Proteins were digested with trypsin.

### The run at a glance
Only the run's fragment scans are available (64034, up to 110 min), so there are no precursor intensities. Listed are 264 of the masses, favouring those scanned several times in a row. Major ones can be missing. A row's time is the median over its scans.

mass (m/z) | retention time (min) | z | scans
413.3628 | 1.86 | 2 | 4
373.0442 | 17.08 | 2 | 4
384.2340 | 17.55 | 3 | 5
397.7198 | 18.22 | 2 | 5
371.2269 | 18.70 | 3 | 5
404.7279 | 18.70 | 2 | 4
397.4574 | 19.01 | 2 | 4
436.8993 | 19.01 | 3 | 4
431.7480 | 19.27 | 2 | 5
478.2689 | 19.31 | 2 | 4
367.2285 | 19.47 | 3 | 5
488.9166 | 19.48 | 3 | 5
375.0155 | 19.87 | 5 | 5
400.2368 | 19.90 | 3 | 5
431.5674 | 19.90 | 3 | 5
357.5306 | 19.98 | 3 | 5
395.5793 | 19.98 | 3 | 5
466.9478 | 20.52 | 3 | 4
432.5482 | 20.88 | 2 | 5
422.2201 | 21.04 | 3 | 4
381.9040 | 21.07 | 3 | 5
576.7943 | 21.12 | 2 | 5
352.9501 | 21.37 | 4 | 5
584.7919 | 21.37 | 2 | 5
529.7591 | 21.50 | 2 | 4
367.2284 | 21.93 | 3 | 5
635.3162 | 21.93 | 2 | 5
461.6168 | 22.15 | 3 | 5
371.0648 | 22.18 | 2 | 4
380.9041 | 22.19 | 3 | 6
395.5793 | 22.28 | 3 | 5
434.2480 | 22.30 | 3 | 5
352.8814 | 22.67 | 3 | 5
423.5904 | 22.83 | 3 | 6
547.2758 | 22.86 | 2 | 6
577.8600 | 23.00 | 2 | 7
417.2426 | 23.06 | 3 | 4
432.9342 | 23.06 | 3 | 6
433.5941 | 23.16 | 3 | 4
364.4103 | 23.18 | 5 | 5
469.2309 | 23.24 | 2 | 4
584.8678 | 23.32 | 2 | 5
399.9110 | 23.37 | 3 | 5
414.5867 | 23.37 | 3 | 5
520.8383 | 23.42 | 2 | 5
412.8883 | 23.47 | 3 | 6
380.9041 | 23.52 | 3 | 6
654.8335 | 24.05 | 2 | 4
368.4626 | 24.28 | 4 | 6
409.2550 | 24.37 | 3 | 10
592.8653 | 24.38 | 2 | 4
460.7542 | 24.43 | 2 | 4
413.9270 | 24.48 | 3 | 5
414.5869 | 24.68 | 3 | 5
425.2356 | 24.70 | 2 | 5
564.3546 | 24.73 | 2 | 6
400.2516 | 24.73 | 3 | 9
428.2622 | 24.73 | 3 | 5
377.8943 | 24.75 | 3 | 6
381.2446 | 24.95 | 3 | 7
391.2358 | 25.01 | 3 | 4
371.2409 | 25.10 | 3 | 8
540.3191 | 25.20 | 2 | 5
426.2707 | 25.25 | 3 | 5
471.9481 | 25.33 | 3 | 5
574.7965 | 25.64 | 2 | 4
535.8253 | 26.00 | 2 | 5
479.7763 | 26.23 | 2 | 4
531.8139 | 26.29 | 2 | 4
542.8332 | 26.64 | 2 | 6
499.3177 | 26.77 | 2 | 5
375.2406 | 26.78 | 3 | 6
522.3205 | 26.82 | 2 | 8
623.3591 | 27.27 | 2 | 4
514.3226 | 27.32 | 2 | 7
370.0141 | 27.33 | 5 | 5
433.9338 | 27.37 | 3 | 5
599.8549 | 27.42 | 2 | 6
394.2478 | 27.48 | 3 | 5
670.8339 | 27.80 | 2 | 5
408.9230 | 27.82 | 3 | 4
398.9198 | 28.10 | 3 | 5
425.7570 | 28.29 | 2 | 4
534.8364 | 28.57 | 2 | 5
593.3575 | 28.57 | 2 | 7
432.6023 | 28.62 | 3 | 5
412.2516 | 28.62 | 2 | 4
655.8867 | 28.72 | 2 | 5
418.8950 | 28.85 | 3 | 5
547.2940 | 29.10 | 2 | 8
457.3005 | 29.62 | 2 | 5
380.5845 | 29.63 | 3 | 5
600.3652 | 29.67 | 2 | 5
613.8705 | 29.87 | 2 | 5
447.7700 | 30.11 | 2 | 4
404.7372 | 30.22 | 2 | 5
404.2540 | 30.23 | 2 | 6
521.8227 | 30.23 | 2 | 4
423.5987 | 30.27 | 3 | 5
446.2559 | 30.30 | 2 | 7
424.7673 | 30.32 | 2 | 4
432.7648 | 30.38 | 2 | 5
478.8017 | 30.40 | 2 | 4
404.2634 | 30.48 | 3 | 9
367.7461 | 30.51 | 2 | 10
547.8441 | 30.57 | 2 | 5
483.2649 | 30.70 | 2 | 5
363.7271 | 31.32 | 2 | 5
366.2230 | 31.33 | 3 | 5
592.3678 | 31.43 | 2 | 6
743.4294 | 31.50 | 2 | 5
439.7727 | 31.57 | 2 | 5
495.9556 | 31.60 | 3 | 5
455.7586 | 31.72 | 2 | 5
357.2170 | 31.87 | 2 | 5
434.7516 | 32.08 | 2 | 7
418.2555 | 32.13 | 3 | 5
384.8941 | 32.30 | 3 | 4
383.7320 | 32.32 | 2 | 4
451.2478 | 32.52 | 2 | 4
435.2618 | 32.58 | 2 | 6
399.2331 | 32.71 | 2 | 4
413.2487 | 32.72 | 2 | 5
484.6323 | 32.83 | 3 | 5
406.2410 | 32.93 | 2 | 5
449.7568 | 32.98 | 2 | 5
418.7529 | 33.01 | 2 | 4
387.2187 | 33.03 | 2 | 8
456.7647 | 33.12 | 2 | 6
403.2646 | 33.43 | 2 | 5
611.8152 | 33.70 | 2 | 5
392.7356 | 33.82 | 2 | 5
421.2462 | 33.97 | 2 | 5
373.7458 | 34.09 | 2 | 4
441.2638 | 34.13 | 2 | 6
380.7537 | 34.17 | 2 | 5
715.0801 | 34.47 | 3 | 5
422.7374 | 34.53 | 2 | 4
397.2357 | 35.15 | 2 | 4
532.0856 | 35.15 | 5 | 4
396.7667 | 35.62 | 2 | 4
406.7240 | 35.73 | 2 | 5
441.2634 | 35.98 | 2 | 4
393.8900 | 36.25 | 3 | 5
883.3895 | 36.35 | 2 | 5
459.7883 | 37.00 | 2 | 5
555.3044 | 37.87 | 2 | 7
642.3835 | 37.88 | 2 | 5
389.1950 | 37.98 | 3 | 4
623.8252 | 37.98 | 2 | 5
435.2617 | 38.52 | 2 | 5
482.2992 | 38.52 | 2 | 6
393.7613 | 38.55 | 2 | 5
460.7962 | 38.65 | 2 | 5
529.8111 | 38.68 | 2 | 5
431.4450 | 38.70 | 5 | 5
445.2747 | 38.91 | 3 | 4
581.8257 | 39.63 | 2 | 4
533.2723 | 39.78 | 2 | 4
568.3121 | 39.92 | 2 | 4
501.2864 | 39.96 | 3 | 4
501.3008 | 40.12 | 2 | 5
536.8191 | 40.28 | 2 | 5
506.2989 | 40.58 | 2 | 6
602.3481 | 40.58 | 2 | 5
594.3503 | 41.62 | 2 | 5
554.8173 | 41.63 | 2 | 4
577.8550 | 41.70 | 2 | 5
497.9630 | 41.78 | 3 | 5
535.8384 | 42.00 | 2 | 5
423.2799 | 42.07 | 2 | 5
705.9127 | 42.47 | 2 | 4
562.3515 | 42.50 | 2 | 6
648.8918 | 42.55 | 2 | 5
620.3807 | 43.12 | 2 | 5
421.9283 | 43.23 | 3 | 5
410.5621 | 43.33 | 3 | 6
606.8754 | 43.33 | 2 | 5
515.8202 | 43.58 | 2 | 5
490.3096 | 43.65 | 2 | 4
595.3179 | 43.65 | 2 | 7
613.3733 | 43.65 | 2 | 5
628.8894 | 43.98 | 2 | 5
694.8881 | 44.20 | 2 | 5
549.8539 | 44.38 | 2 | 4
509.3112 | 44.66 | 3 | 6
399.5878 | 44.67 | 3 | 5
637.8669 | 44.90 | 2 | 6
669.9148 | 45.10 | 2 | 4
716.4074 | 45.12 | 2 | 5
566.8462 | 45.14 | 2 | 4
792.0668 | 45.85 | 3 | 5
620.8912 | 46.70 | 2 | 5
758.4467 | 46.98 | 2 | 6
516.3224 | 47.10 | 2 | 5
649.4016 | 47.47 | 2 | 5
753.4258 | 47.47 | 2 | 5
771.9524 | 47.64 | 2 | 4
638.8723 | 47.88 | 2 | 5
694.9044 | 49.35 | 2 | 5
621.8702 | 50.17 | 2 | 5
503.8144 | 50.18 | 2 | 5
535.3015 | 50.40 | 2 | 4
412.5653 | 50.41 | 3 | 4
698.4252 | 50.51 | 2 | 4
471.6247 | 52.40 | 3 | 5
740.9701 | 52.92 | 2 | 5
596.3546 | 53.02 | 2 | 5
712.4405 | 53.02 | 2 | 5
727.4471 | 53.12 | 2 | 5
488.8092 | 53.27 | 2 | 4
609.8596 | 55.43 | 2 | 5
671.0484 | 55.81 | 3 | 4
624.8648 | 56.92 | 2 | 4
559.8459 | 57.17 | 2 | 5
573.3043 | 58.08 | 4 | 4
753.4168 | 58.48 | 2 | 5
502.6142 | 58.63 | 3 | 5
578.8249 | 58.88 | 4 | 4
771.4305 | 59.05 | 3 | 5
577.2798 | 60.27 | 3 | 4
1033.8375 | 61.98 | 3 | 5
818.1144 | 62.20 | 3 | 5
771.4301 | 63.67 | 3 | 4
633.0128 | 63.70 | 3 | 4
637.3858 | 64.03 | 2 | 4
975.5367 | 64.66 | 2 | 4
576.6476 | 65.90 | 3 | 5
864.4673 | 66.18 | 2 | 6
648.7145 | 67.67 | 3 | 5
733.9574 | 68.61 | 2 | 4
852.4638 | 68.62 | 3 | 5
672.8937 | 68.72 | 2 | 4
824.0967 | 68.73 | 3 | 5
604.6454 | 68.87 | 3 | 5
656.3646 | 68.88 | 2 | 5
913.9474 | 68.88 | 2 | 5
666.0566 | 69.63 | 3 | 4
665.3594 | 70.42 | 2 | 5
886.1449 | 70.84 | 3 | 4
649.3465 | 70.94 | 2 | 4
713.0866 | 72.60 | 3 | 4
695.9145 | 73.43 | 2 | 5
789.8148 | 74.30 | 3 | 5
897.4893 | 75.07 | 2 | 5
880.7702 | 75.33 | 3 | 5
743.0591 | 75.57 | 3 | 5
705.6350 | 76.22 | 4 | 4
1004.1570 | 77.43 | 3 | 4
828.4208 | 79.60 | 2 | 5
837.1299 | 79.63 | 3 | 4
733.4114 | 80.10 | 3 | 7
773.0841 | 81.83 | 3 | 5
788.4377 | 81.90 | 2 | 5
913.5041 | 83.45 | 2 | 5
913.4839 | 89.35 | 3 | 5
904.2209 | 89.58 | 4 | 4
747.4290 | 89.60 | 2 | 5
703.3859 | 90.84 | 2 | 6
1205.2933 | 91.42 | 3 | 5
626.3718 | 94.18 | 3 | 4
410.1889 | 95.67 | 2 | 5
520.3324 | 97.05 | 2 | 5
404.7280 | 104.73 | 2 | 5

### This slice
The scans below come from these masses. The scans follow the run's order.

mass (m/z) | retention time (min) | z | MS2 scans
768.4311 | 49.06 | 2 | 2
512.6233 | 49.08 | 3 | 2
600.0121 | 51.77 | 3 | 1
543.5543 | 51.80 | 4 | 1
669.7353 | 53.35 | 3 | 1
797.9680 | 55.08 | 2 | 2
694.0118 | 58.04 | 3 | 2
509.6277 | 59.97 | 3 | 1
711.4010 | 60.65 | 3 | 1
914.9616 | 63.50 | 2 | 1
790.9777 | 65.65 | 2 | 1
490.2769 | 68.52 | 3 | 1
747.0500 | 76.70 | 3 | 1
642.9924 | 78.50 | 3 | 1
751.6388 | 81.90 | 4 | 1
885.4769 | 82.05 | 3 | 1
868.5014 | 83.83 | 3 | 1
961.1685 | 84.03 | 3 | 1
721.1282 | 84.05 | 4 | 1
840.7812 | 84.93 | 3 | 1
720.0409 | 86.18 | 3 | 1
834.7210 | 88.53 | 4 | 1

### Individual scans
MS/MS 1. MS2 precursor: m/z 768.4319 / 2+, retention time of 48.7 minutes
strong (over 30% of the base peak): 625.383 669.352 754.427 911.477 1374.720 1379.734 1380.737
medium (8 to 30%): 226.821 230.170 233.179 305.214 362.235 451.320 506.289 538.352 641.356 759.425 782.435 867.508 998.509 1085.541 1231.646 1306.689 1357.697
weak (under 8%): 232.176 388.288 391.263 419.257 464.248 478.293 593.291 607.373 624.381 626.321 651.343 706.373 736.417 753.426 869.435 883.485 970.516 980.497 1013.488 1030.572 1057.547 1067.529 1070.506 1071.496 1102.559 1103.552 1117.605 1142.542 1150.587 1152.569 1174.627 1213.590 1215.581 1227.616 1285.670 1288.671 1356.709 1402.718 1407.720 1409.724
Best candidate: (tmtpro)-GGSYLESSK(tmtpro)
Estimated confidence: confident
Competing matches: none close
Fragment annotation: 451.320 [y1] | 538.352 [y2] | 625.383 [y3] | 754.427 [y4] | 867.508 [y5] | 1030.572 [y6] | 1117.605 [y7] | 1174.627 [y8] | 362.235 [b1] | 419.257 [b2] | 506.289 [b3] | 669.352 [b4] | 782.435 [b5] | 911.477 [b6] | 998.509 [b7] | 1085.541 [b8] | 607.373 [y3-H2O] | 736.417 [y4-H2O] | 651.343 [b4-H2O] | 980.497 [b7-H2O] | 1067.529 [b8-H2O] | 391.263 [a2] | 478.293 [a3] | 641.356 [a4] | 883.485 [a6] | 970.516 [a7] | 1057.547 [a8] | 759.425 [precursor-H2O 2+] | 305.214 [cleaved tag]

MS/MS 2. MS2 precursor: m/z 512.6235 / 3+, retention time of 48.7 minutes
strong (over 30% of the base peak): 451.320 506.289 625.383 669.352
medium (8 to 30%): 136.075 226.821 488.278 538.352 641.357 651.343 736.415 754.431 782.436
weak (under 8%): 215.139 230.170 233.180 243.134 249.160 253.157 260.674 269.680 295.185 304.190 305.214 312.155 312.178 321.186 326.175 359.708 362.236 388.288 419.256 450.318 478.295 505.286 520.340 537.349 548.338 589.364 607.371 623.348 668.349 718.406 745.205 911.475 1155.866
Same neutral mass as scan 1, in a different charge state and at about the same time. The peaks in common include that scan's b3, b4, b5, b6, y1, y2, y3 and y4.
Best candidate: (tmtpro)-GGSYLESSK(tmtpro)
Estimated confidence: confident
Competing matches: none close
Fragment annotation: 451.320 [y1] | 538.352 [y2] | 269.680 [y2 2+] | 625.383 [y3] | 754.431 [y4] | 362.236 [b1] | 419.256 [b2] | 506.289 [b3] | 669.352 [b4] | 782.436 [b5] | 911.475 [b6] | 520.340 [y2-H2O] | 260.674 [y2-H2O 2+] | 607.371 [y3-H2O] | 304.190 [y3-H2O 2+] | 736.415 [y4-H2O] | 488.278 [b3-H2O] | 651.343 [b4-H2O] | 478.295 [a3] | 641.357 [a4] | 215.139 [LE-CO internal] | 243.134 [LE internal] | 136.075 [Imm-Y] | 305.214 [cleaved tag]

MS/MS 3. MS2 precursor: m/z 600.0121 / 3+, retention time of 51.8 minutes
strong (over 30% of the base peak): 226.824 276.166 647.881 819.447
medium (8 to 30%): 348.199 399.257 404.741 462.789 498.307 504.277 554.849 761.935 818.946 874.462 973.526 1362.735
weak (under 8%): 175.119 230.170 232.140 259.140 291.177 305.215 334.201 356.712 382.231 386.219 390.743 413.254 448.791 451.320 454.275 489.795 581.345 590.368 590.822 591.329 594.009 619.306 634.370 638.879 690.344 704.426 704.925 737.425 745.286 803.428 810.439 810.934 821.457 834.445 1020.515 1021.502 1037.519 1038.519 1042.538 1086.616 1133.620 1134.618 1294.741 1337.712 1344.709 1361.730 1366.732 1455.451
Best candidate: (tmtpro)-RHNIVAIADIDTR
Estimated confidence: confident
Competing matches: none close
Fragment annotation: 175.119 [y1] | 276.166 [y2] | 504.277 [y4] | 619.306 [y5] | 690.344 [y6] | 803.428 [y7] | 874.462 [y8] | 973.526 [y9] | 1086.616 [y10] | 1337.712 [y12] | 356.712 [b3 2+] | 413.254 [b4 2+] | 462.789 [b5 2+] | 498.307 [b6 2+] | 554.849 [b7 2+] | 590.368 [b8 2+] | 647.881 [b9 2+] | 704.426 [b10 2+] | 761.935 [b11 2+] | 259.140 [y2-NH3] | 581.345 [b2-NH3] | 291.177 [b2-NH3 2+] | 348.199 [b3-NH3 2+] | 404.741 [b4-NH3 2+] | 454.275 [b5-NH3 2+] | 489.795 [b6-NH3 2+] | 638.879 [b9-H2O 2+] | 594.009 [precursor-H2O 3+] | 305.215 [cleaved tag] | 704.925 [b10 2+ isotope]

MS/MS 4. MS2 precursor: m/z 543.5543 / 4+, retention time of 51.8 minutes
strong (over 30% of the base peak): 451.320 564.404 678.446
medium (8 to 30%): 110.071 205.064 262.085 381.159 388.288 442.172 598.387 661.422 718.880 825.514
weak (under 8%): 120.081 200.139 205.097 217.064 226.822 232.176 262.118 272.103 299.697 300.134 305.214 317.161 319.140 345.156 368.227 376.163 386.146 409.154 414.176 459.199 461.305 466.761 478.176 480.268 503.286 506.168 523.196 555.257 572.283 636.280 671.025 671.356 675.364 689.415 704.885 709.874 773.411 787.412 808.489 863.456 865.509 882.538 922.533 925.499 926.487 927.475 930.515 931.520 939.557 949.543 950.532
Best candidate: (tmtpro)-TITIRDESESHFK(tmtpro)
Estimated confidence: unlikely
Competing matches: none close
Fragment annotation: 451.320 [y1] | 598.387 [y2] | 299.697 [y2 2+] | 368.227 [y3 2+] | 675.364 [b9 2+] | 718.880 [b10 2+] | 787.412 [b11 2+] | 709.874 [b10-H2O 2+] | 110.071 [Imm-H] | 120.081 [Imm-F] | 305.214 [cleaved tag]

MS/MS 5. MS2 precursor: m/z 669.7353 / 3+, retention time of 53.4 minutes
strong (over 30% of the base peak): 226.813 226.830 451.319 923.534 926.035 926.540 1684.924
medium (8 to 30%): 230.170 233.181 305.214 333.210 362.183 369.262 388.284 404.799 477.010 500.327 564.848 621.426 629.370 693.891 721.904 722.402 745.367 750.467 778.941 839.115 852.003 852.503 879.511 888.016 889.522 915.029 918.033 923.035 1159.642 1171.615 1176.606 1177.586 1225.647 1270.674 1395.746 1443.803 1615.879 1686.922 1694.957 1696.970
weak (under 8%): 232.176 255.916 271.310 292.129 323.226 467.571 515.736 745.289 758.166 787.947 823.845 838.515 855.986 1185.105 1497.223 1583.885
Best candidate: (tmtpro)-K(tmtpro)VYEEQ(deam)GIK(tmtpro)
Estimated confidence: confident
Competing matches: none close
Fragment annotation: 451.319 [y1] | 621.426 [y3] | 750.467 [y4] | 879.511 [y5] | 1171.615 [y7] | 1270.674 [y8] | 369.262 [b1 2+] | 500.327 [b3 2+] | 564.848 [b4 2+] | 629.370 [b5 2+] | 693.891 [b6 2+] | 1443.803 [b7] | 722.402 [b7 2+] | 778.941 [b8 2+] | 305.214 [cleaved tag]

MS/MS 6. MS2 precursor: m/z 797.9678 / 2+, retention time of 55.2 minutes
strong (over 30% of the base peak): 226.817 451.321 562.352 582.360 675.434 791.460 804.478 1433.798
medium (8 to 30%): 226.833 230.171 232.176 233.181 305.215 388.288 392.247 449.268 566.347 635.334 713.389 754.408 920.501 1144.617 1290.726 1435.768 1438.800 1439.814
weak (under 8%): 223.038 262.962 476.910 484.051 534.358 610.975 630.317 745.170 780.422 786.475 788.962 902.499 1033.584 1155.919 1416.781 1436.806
Best candidate: (tmtpro)-SGLIEPQDK(tmtpro)
Estimated confidence: confident
Competing matches: none close
Fragment annotation: 451.321 [y1] | 566.347 [y2] | 791.460 [y4] | 920.501 [y5] | 1033.584 [y6] | 392.247 [b1] | 449.268 [b2] | 562.352 [b3] | 675.434 [b4] | 804.478 [b5] | 1144.617 [b8] | 786.475 [b5-H2O] | 534.358 [a3] | 788.962 [precursor-H2O 2+] | 305.215 [cleaved tag]

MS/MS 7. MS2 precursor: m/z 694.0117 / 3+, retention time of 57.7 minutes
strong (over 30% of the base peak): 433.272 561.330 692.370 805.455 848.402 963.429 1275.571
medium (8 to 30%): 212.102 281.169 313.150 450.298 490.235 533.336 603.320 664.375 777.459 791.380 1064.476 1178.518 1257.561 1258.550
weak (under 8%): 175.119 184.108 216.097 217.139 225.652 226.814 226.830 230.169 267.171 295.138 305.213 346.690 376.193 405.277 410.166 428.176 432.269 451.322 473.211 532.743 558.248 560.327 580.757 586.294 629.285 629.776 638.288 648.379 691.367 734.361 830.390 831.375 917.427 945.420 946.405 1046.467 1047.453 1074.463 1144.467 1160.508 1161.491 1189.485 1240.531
Best candidate: (tmtpro)-QQMLPNTN(deam)GGMLNSNR
Estimated confidence: confident
Competing matches: none close
Fragment annotation: 175.119 [y1] | 376.193 [y3] | 490.235 [y4] | 603.320 [y5] | 734.361 [y6] | 791.380 [y7] | 848.402 [y8] | 963.429 [y9] | 1064.476 [y10] | 532.743 [y10 2+] | 1178.518 [y11] | 1275.571 [y12] | 638.288 [y12 2+] | 433.272 [b1] | 561.330 [b2] | 692.370 [b3] | 805.455 [b4] | 473.211 [y4-NH3] | 586.294 [y5-NH3] | 830.390 [y8-H2O] | 831.375 [y8-NH3] | 945.420 [y9-H2O] | 946.405 [y9-NH3] | 1046.467 [y10-H2O] | 1047.453 [y10-NH3] | 1160.508 [y11-H2O] | 1161.491 [y11-NH3] | 580.757 [y11-H2O 2+] | 1257.561 [y12-H2O] | 1258.550 [y12-NH3] | 629.285 [y12-H2O 2+] | 629.776 [y12-NH3 2+] | 405.277 [a1] | 533.336 [a2] | 664.375 [a3] | 777.459 [a4] | 184.108 [PN-CO internal] | 212.102 [PN internal] | 216.097 [NT internal] | 295.138 [PNT-H2O internal] | 313.150 [PNT internal] | 428.176 [PNTN(deam) internal] | 305.213 [cleaved tag]

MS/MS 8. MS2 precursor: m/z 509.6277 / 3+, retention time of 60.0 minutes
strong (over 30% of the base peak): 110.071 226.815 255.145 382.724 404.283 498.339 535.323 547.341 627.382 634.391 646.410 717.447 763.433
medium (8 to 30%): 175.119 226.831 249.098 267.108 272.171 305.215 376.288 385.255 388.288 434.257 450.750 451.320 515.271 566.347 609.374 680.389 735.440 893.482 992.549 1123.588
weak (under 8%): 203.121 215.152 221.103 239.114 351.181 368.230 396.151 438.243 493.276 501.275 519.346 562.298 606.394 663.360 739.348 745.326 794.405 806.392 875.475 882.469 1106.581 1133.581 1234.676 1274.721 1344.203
Best candidate: (tmtpro)-VMVEHEILPR
Estimated confidence: confident
Competing matches: none close
Fragment annotation: 175.119 [y1] | 272.171 [y2] | 385.255 [y3] | 498.339 [y4] | 627.382 [y5] | 382.724 [y6 2+] | 893.482 [y7] | 992.549 [y8] | 1123.588 [y9] | 562.298 [y9 2+] | 404.283 [b1] | 535.323 [b2] | 634.391 [b3] | 763.433 [b4] | 450.750 [b5 2+] | 515.271 [b6 2+] | 255.145 [y2-NH3] | 368.230 [y3-NH3] | 609.374 [y5-H2O] | 875.475 [y7-H2O] | 438.243 [y7-H2O 2+] | 376.288 [a1] | 606.394 [a3] | 735.440 [a4] | 239.114 [EH-CO internal] | 249.098 [EH-H2O internal] | 267.108 [EH internal] | 396.151 [EHE internal] | 493.276 [HEIL internal] | 110.071 [Imm-H] | 305.215 [cleaved tag]

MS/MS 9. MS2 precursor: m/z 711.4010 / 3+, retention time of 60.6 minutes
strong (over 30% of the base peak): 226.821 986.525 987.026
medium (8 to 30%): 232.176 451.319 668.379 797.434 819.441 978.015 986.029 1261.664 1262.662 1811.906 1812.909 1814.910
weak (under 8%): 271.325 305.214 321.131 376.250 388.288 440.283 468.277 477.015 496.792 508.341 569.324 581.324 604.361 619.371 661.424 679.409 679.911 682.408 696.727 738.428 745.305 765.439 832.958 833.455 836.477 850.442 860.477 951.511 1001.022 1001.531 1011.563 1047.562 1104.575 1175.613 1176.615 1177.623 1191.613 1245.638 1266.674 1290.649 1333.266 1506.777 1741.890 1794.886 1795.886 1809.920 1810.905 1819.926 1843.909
Best candidate: (tmtpro)-YTIDLTERAEQGK(tmtpro)
Estimated confidence: confident
Competing matches: none close
Fragment annotation: 451.319 [y1] | 508.341 [y2] | 765.439 [y4] | 836.477 [y5] | 496.792 [y6 2+] | 668.379 [y9 2+] | 832.958 [y12 2+] | 468.277 [b1] | 569.324 [b2] | 682.408 [b3] | 797.434 [b4] | 1011.563 [b6] | 619.371 [y3-NH3] | 440.283 [a1] | 305.214 [cleaved tag] | 833.455 [y12 2+ isotope]
Looks chimeric with: (tmtpro)-AIDQAGIQFR (2+, m/z 711.90): 604.361 [b3] | 819.441 [y7] | 860.477 [b6] | 1047.562 [y9]

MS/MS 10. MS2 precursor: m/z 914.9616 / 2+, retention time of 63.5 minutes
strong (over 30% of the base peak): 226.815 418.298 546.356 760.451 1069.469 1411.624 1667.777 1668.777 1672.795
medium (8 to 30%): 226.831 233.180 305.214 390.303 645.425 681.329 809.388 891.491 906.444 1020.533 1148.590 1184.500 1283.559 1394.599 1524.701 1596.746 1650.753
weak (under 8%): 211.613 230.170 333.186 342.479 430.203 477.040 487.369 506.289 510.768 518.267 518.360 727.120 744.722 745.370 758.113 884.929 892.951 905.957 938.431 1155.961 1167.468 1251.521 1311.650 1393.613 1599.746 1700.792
Best candidate: (tmtpro)-IQVDMEQYANTGR
Estimated confidence: confident
Competing matches: none close
Fragment annotation: 333.186 [y3] | 518.267 [y5] | 681.329 [y6] | 809.388 [y7] | 938.431 [y8] | 1069.469 [y9] | 1184.500 [y10] | 1283.559 [y11] | 1411.624 [y12] | 418.298 [b1] | 546.356 [b2] | 645.425 [b3] | 760.451 [b4] | 891.491 [b5] | 1020.533 [b6] | 1148.590 [b7] | 1311.650 [b8] | 430.203 [y4-NH3] | 1167.468 [y10-NH3] | 1393.613 [y12-H2O] | 1394.599 [y12-NH3] | 390.303 [a1] | 518.360 [a2] | 905.957 [precursor-H2O 2+] | 906.444 [precursor-NH3 2+] | 305.214 [cleaved tag]

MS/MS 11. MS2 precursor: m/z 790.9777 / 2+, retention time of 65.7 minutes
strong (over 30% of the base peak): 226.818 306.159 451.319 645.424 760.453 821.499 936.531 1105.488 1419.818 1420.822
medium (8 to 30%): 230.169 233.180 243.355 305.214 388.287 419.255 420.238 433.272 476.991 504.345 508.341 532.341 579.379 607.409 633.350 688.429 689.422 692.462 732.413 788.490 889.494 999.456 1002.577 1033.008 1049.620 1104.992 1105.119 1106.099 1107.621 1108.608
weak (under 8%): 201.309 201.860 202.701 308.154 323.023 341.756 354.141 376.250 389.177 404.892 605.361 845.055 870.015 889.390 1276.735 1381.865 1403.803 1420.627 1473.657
Best candidate: (tmtpro)-NILN(deam)ELQK(tmtpro)
Estimated confidence: confident
Competing matches: none close
Fragment annotation: 451.319 [y1] | 579.379 [y2] | 692.462 [y3] | 821.499 [y4] | 936.531 [y5] | 1049.620 [y6] | 419.255 [b1] | 532.341 [b2] | 645.424 [b3] | 760.453 [b4] | 889.494 [b5] | 1002.577 [b6] | 504.345 [a2] | 305.214 [cleaved tag]

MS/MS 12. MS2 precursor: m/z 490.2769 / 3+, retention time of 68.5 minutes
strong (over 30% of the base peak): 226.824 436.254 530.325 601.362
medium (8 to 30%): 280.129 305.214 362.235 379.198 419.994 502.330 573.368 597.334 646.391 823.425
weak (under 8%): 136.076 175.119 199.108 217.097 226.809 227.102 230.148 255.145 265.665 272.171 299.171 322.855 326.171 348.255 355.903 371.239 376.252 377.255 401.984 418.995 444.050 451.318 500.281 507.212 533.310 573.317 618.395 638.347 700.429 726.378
Best candidate: (tmtpro)-MPLPEPEVPR
Estimated confidence: confident
Competing matches: none close
Fragment annotation: 175.119 [y1] | 272.171 [y2] | 371.239 [y3] | 500.281 [y4] | 597.334 [y5] | 299.171 [y5 2+] | 726.378 [y6] | 823.425 [y7] | 436.254 [b1] | 533.310 [b2] | 646.391 [b3] | 255.145 [y2-NH3] | 618.395 [a3] | 326.171 [PEV internal] | 305.214 [cleaved tag]

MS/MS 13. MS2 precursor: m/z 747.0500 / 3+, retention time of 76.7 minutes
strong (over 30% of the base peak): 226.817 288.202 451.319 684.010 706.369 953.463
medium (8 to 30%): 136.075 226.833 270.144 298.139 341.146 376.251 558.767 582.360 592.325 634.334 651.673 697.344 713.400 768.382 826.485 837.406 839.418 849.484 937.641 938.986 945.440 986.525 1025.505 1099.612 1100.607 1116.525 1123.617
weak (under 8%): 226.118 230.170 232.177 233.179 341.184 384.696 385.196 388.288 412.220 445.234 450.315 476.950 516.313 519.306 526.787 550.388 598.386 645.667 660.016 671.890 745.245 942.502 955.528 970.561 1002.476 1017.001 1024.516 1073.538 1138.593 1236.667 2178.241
Best candidate: (tmtpro)-YNDAANYPAEIMMK(tmtpro)
Estimated confidence: confident
Competing matches: none close
Fragment annotation: 451.319 [y1] | 582.360 [y2] | 713.400 [y3] | 826.485 [y4] | 955.528 [y5] | 1123.617 [y7] | 697.344 [b3] | 768.382 [b4] | 839.418 [b5] | 953.463 [b6] | 1116.525 [b7] | 298.139 [PAE internal] | 136.075 [Imm-Y]

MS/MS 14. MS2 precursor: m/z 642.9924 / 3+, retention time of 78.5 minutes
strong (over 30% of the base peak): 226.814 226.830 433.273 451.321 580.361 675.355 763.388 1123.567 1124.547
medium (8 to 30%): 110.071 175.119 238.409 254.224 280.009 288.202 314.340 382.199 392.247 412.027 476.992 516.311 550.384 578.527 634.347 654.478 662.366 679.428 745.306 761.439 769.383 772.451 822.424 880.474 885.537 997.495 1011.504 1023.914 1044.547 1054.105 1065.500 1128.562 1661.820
Best candidate: (tmtpro)-SAGNEVDQFWSNIR
Estimated confidence: confident
Competing matches: none close
Fragment annotation: 175.119 [y1] | 288.202 [y2] | 675.355 [y5] | 822.424 [y6] | 1065.500 [y8] | 392.247 [b1] | 634.347 [b4] | 763.388 [b5]

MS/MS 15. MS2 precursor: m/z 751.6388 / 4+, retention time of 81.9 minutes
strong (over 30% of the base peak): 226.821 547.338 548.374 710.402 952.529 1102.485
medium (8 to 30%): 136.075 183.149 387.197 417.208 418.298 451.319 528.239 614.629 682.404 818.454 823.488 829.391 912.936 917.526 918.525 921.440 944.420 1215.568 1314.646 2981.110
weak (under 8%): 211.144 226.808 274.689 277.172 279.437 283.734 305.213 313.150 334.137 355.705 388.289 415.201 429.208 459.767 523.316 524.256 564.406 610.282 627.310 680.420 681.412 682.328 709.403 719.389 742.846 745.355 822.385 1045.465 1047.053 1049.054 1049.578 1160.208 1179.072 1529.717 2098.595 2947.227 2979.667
Best candidate: (tmtpro)-IEYIEPLPTNSQVLGTDFGTHPDR
Estimated confidence: confident
Competing matches: none close
Fragment annotation: 387.197 [y3] | 524.256 [y4] | 682.328 [y6] | 829.391 [y7] | 415.201 [y7 2+] | 944.420 [y8] | 1045.465 [y9] | 1102.485 [y10] | 1215.568 [y11] | 1314.646 [y12] | 1529.717 [y14] | 822.385 [y15 2+] | 921.440 [y17 2+] | 614.629 [y17 3+] | 418.298 [b1] | 547.338 [b2] | 710.402 [b3] | 823.488 [b4] | 952.529 [b5] | 1049.578 [b6] | 912.936 [y17-NH3 2+] | 682.404 [a3] | 183.149 [PL-CO internal] | 211.144 [PL internal] | 313.150 [PTN internal] | 429.208 [NSQV internal] | 528.239 [PTNSQ internal] | 627.310 [PTNSQV internal] | 136.075 [Imm-Y] | 305.213 [cleaved tag]

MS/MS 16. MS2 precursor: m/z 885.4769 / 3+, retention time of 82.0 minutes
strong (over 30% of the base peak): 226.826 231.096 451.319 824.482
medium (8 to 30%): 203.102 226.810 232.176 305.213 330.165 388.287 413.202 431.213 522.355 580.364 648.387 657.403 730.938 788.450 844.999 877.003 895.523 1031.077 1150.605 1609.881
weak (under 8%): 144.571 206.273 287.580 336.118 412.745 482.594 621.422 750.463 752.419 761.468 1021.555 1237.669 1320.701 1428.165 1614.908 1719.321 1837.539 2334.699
Best candidate: TEVTYGDVTLDFGK(tmtpro)PFEK(tmtpro)
Estimated confidence: confident
Competing matches: none close
Fragment annotation: 451.319 [y1] | 580.364 [y2] | 824.482 [y4] | 412.745 [y4 2+] | 657.403 [y6 2+] | 730.938 [y7 2+] | 788.450 [y8 2+] | 844.999 [y9 2+] | 895.523 [y10 2+] | 1031.077 [y13 2+] | 231.096 [b2] | 330.165 [b3] | 431.213 [b4] | 413.202 [b4-H2O] | 203.102 [a2] | 336.118 [YGD internal] | 305.213 [cleaved tag]

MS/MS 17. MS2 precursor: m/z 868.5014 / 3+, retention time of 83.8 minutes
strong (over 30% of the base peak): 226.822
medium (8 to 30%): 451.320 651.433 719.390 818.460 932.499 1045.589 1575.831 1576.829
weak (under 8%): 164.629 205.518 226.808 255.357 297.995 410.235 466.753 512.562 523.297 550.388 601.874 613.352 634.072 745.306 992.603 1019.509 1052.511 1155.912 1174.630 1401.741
Best candidate: (tmtpro)-DGELVNIEVQPLNGGLTVK(tmtpro)
Estimated confidence: confident
Competing matches: none close
Fragment annotation: 451.320 [y1] | 550.388 [y2] | 651.433 [y3] | 992.603 [y7] | 601.874 [y9 2+] | 719.390 [b4] | 818.460 [b5] | 932.499 [b6] | 1045.589 [b7] | 1174.630 [b8] | 1401.741 [b10]

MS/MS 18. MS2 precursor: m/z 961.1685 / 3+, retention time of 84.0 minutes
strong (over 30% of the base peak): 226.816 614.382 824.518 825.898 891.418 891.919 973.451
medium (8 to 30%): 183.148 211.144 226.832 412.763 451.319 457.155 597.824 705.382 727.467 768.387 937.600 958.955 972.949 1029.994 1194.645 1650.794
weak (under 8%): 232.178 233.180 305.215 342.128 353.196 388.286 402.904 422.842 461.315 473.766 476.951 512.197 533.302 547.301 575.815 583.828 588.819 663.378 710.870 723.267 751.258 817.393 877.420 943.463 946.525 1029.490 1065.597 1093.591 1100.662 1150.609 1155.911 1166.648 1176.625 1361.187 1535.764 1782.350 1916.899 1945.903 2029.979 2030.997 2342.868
Best candidate: (tmtpro)-REDLQFTPEDDMYLPLYK(tmtpro)
Estimated confidence: confident
Competing matches: none close
Fragment annotation: 451.319 [y1] | 614.382 [y2] | 727.467 [y3] | 824.518 [y4] | 412.763 [y4 2+] | 937.600 [y5] | 1100.662 [y6] | 461.315 [b1] | 705.382 [b3] | 353.196 [b3 2+] | 946.525 [b5] | 473.766 [b5 2+] | 1093.591 [b6] | 547.301 [b6 2+] | 1194.645 [b7] | 597.824 [b7 2+] | 710.870 [b9 2+] | 1535.764 [b10] | 768.387 [b10 2+] | 1650.794 [b11] | 825.898 [b11 2+] | 891.418 [b12 2+] | 972.949 [b13 2+] | 1029.490 [b14 2+] | 1176.625 [b7-H2O] | 588.819 [b7-H2O 2+] | 1065.597 [a6] | 1166.648 [a7] | 183.148 [LP-CO internal] | 211.144 [LP internal] | 342.128 [PED internal] | 457.155 [PEDD internal] | 751.258 [PEDDMY internal] | 305.215 [cleaved tag] | 891.919 [b12 2+ isotope] | 973.451 [b13 2+ isotope]

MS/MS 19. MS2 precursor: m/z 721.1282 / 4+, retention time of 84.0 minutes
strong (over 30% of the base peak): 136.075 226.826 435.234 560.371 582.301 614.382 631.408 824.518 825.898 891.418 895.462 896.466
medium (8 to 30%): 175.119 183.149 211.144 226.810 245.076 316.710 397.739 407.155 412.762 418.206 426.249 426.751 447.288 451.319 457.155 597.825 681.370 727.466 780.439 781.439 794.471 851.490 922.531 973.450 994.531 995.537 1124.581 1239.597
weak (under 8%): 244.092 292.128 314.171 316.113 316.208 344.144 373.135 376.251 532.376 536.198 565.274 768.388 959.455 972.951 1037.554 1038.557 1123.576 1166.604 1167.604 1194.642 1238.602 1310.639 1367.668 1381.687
The same neutral mass as scan 18, at another charge and at about the same time. The peaks in common include scan 18's b11 2+, b12 2+, b13 2+, y1, y2, y3, y4 and y4 2+.
Best candidate: (tmtpro)-REDLQFTPEDDMYLPLYK(tmtpro)
Estimated confidence: confident
Competing matches: none close
Fragment annotation: 451.319 [y1] | 614.382 [y2] | 727.466 [y3] | 824.518 [y4] | 412.762 [y4 2+] | 1194.642 [b7] | 597.825 [b7 2+] | 768.388 [b10 2+] | 825.898 [b11 2+] | 891.418 [b12 2+] | 972.951 [b13 2+] | 457.155 [PEDD internal] | 136.075 [Imm-Y] | 973.450 [b13 2+ isotope]
Looks chimeric with: (tmtpro)-AAIAYGADEVDVVFPYR (3+, m/z 720.71): 175.119 [y1] | 435.234 [y3] | 447.288 [b2] | 560.371 [b3] | 582.301 [y4] | 631.408 [b4] | 681.370 [y5] | 780.439 [y6] | 794.471 [b5] | 851.490 [b6] | 895.462 [y7] | 922.531 [b7] | 994.531 [y8] | 1037.554 [b8] | 1123.576 [y9] | 1166.604 [b9] | 1238.602 [y10]

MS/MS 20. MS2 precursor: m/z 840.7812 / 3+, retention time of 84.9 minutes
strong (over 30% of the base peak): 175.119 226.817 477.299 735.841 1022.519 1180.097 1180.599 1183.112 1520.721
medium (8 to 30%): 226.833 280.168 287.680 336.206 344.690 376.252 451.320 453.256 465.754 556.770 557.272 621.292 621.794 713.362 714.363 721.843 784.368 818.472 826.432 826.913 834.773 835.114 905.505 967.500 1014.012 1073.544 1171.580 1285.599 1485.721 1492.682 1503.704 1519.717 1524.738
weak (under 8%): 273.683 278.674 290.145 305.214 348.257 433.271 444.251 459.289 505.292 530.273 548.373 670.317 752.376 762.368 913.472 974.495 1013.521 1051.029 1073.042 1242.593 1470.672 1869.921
Best candidate: (tmtpro)-ATPPFSLSLNEELEELRDR
Estimated confidence: confident
Competing matches: none close
Fragment annotation: 175.119 [y1] | 290.145 [y2] | 280.168 [y4 2+] | 344.690 [y5 2+] | 465.754 [y7 2+] | 530.273 [y8 2+] | 1022.519 [y17 2+] | 1073.042 [y18 2+] | 376.252 [b1] | 477.299 [b2] | 818.472 [b5] | 905.505 [b6] | 913.472 [y7-NH3] | 1285.599 [y10-NH3] | 1485.721 [y12-NH3] | 1013.521 [y17-H2O 2+] | 1014.012 [y17-NH3 2+] | 459.289 [b2-H2O] | 348.257 [a1] | 834.773 [precursor-H2O 3+] | 305.214 [cleaved tag] | 835.114 [precursor-H2O 3+ isotope]

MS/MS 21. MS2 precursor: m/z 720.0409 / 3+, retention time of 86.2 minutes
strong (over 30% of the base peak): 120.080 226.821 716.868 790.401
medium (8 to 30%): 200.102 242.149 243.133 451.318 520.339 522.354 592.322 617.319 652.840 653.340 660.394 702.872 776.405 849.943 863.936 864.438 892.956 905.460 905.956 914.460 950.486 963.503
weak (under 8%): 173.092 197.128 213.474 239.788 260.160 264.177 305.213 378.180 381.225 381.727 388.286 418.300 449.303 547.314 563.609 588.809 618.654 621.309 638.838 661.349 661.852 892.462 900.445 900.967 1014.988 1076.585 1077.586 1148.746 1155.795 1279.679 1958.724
Best candidate: (tmtpro)-TADEALRDGAQFFTAQL
Estimated confidence: confident
Competing matches: none close
Fragment annotation: 260.160 [y2] | 592.322 [b3] | 588.809 [b8 2+] | 617.319 [b9 2+] | 652.840 [b10 2+] | 716.868 [b11 2+] | 790.401 [b12 2+] | 863.936 [b13 2+] | 914.460 [b14 2+] | 242.149 [y2-H2O] | 243.133 [y2-NH3] | 905.460 [b14-H2O 2+] | 449.303 [a2] | 173.092 [TA internal] | 200.102 [AQ internal] | 120.080 [Imm-F] | 305.213 [cleaved tag] | 653.340 [b10 2+ isotope] | 864.438 [b13 2+ isotope]

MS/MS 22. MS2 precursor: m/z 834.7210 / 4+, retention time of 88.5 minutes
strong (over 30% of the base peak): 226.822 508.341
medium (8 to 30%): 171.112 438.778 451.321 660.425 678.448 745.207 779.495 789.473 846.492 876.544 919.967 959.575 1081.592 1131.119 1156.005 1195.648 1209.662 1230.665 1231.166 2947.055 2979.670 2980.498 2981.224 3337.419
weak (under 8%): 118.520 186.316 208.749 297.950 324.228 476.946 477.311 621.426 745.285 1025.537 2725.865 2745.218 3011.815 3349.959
Best candidate: (tmtpro)-ELIEGIEAQVADEHPLLVQAPTGLGK(tmtpro)
Estimated confidence: confident
Competing matches: none close
Fragment annotation: 451.321 [y1] | 508.341 [y2] | 621.426 [y3] | 678.448 [y4] | 779.495 [y5] | 876.544 [y6] | 438.778 [y6 2+] | 660.425 [b3] | 789.473 [b4] | 846.492 [b5] | 959.575 [b6] | 919.967 [b14 2+] | 1081.592 [b17 2+] | 1131.119 [b18 2+] | 1230.665 [b20 2+] | 171.112 [GI internal] | 324.228 [PLL internal] | 1231.166 [b20 2+ isotope]

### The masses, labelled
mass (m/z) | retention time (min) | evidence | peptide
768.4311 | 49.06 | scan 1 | (tmtpro)-GGSYLESSK(tmtpro)
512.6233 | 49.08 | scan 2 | (tmtpro)-GGSYLESSK(tmtpro)
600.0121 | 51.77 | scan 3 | (tmtpro)-RHNIVAIADIDTR
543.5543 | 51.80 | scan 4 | (tmtpro)-TITIRDESESHFK(tmtpro) (only a guess)
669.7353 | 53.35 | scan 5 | (tmtpro)-K(tmtpro)VYEEQ(deam)GIK(tmtpro)
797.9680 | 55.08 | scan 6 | (tmtpro)-SGLIEPQDK(tmtpro)
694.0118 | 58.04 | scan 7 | (tmtpro)-QQMLPNTN(deam)GGMLNSNR
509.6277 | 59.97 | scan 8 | (tmtpro)-VMVEHEILPR
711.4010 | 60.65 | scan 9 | (tmtpro)-YTIDLTERAEQGK(tmtpro)
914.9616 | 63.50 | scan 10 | (tmtpro)-IQVDMEQYANTGR
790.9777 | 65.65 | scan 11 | (tmtpro)-NILN(deam)ELQK(tmtpro)
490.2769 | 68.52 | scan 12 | (tmtpro)-MPLPEPEVPR
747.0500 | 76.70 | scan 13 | (tmtpro)-YNDAANYPAEIMMK(tmtpro)
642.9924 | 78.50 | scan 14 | (tmtpro)-SAGNEVDQFWSNIR
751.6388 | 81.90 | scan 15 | (tmtpro)-IEYIEPLPTNSQVLGTDFGTHPDR
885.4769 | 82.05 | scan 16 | TEVTYGDVTLDFGK(tmtpro)PFEK(tmtpro)
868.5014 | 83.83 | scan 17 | (tmtpro)-DGELVNIEVQPLNGGLTVK(tmtpro)
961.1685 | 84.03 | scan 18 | (tmtpro)-REDLQFTPEDDMYLPLYK(tmtpro)
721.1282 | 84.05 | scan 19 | (tmtpro)-REDLQFTPEDDMYLPLYK(tmtpro)
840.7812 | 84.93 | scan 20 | (tmtpro)-ATPPFSLSLNEELEELRDR
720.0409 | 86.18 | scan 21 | (tmtpro)-TADEALRDGAQFFTAQL
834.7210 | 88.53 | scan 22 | (tmtpro)-ELIEGIEAQVADEHPLLVQAPTGLGK(tmtpro)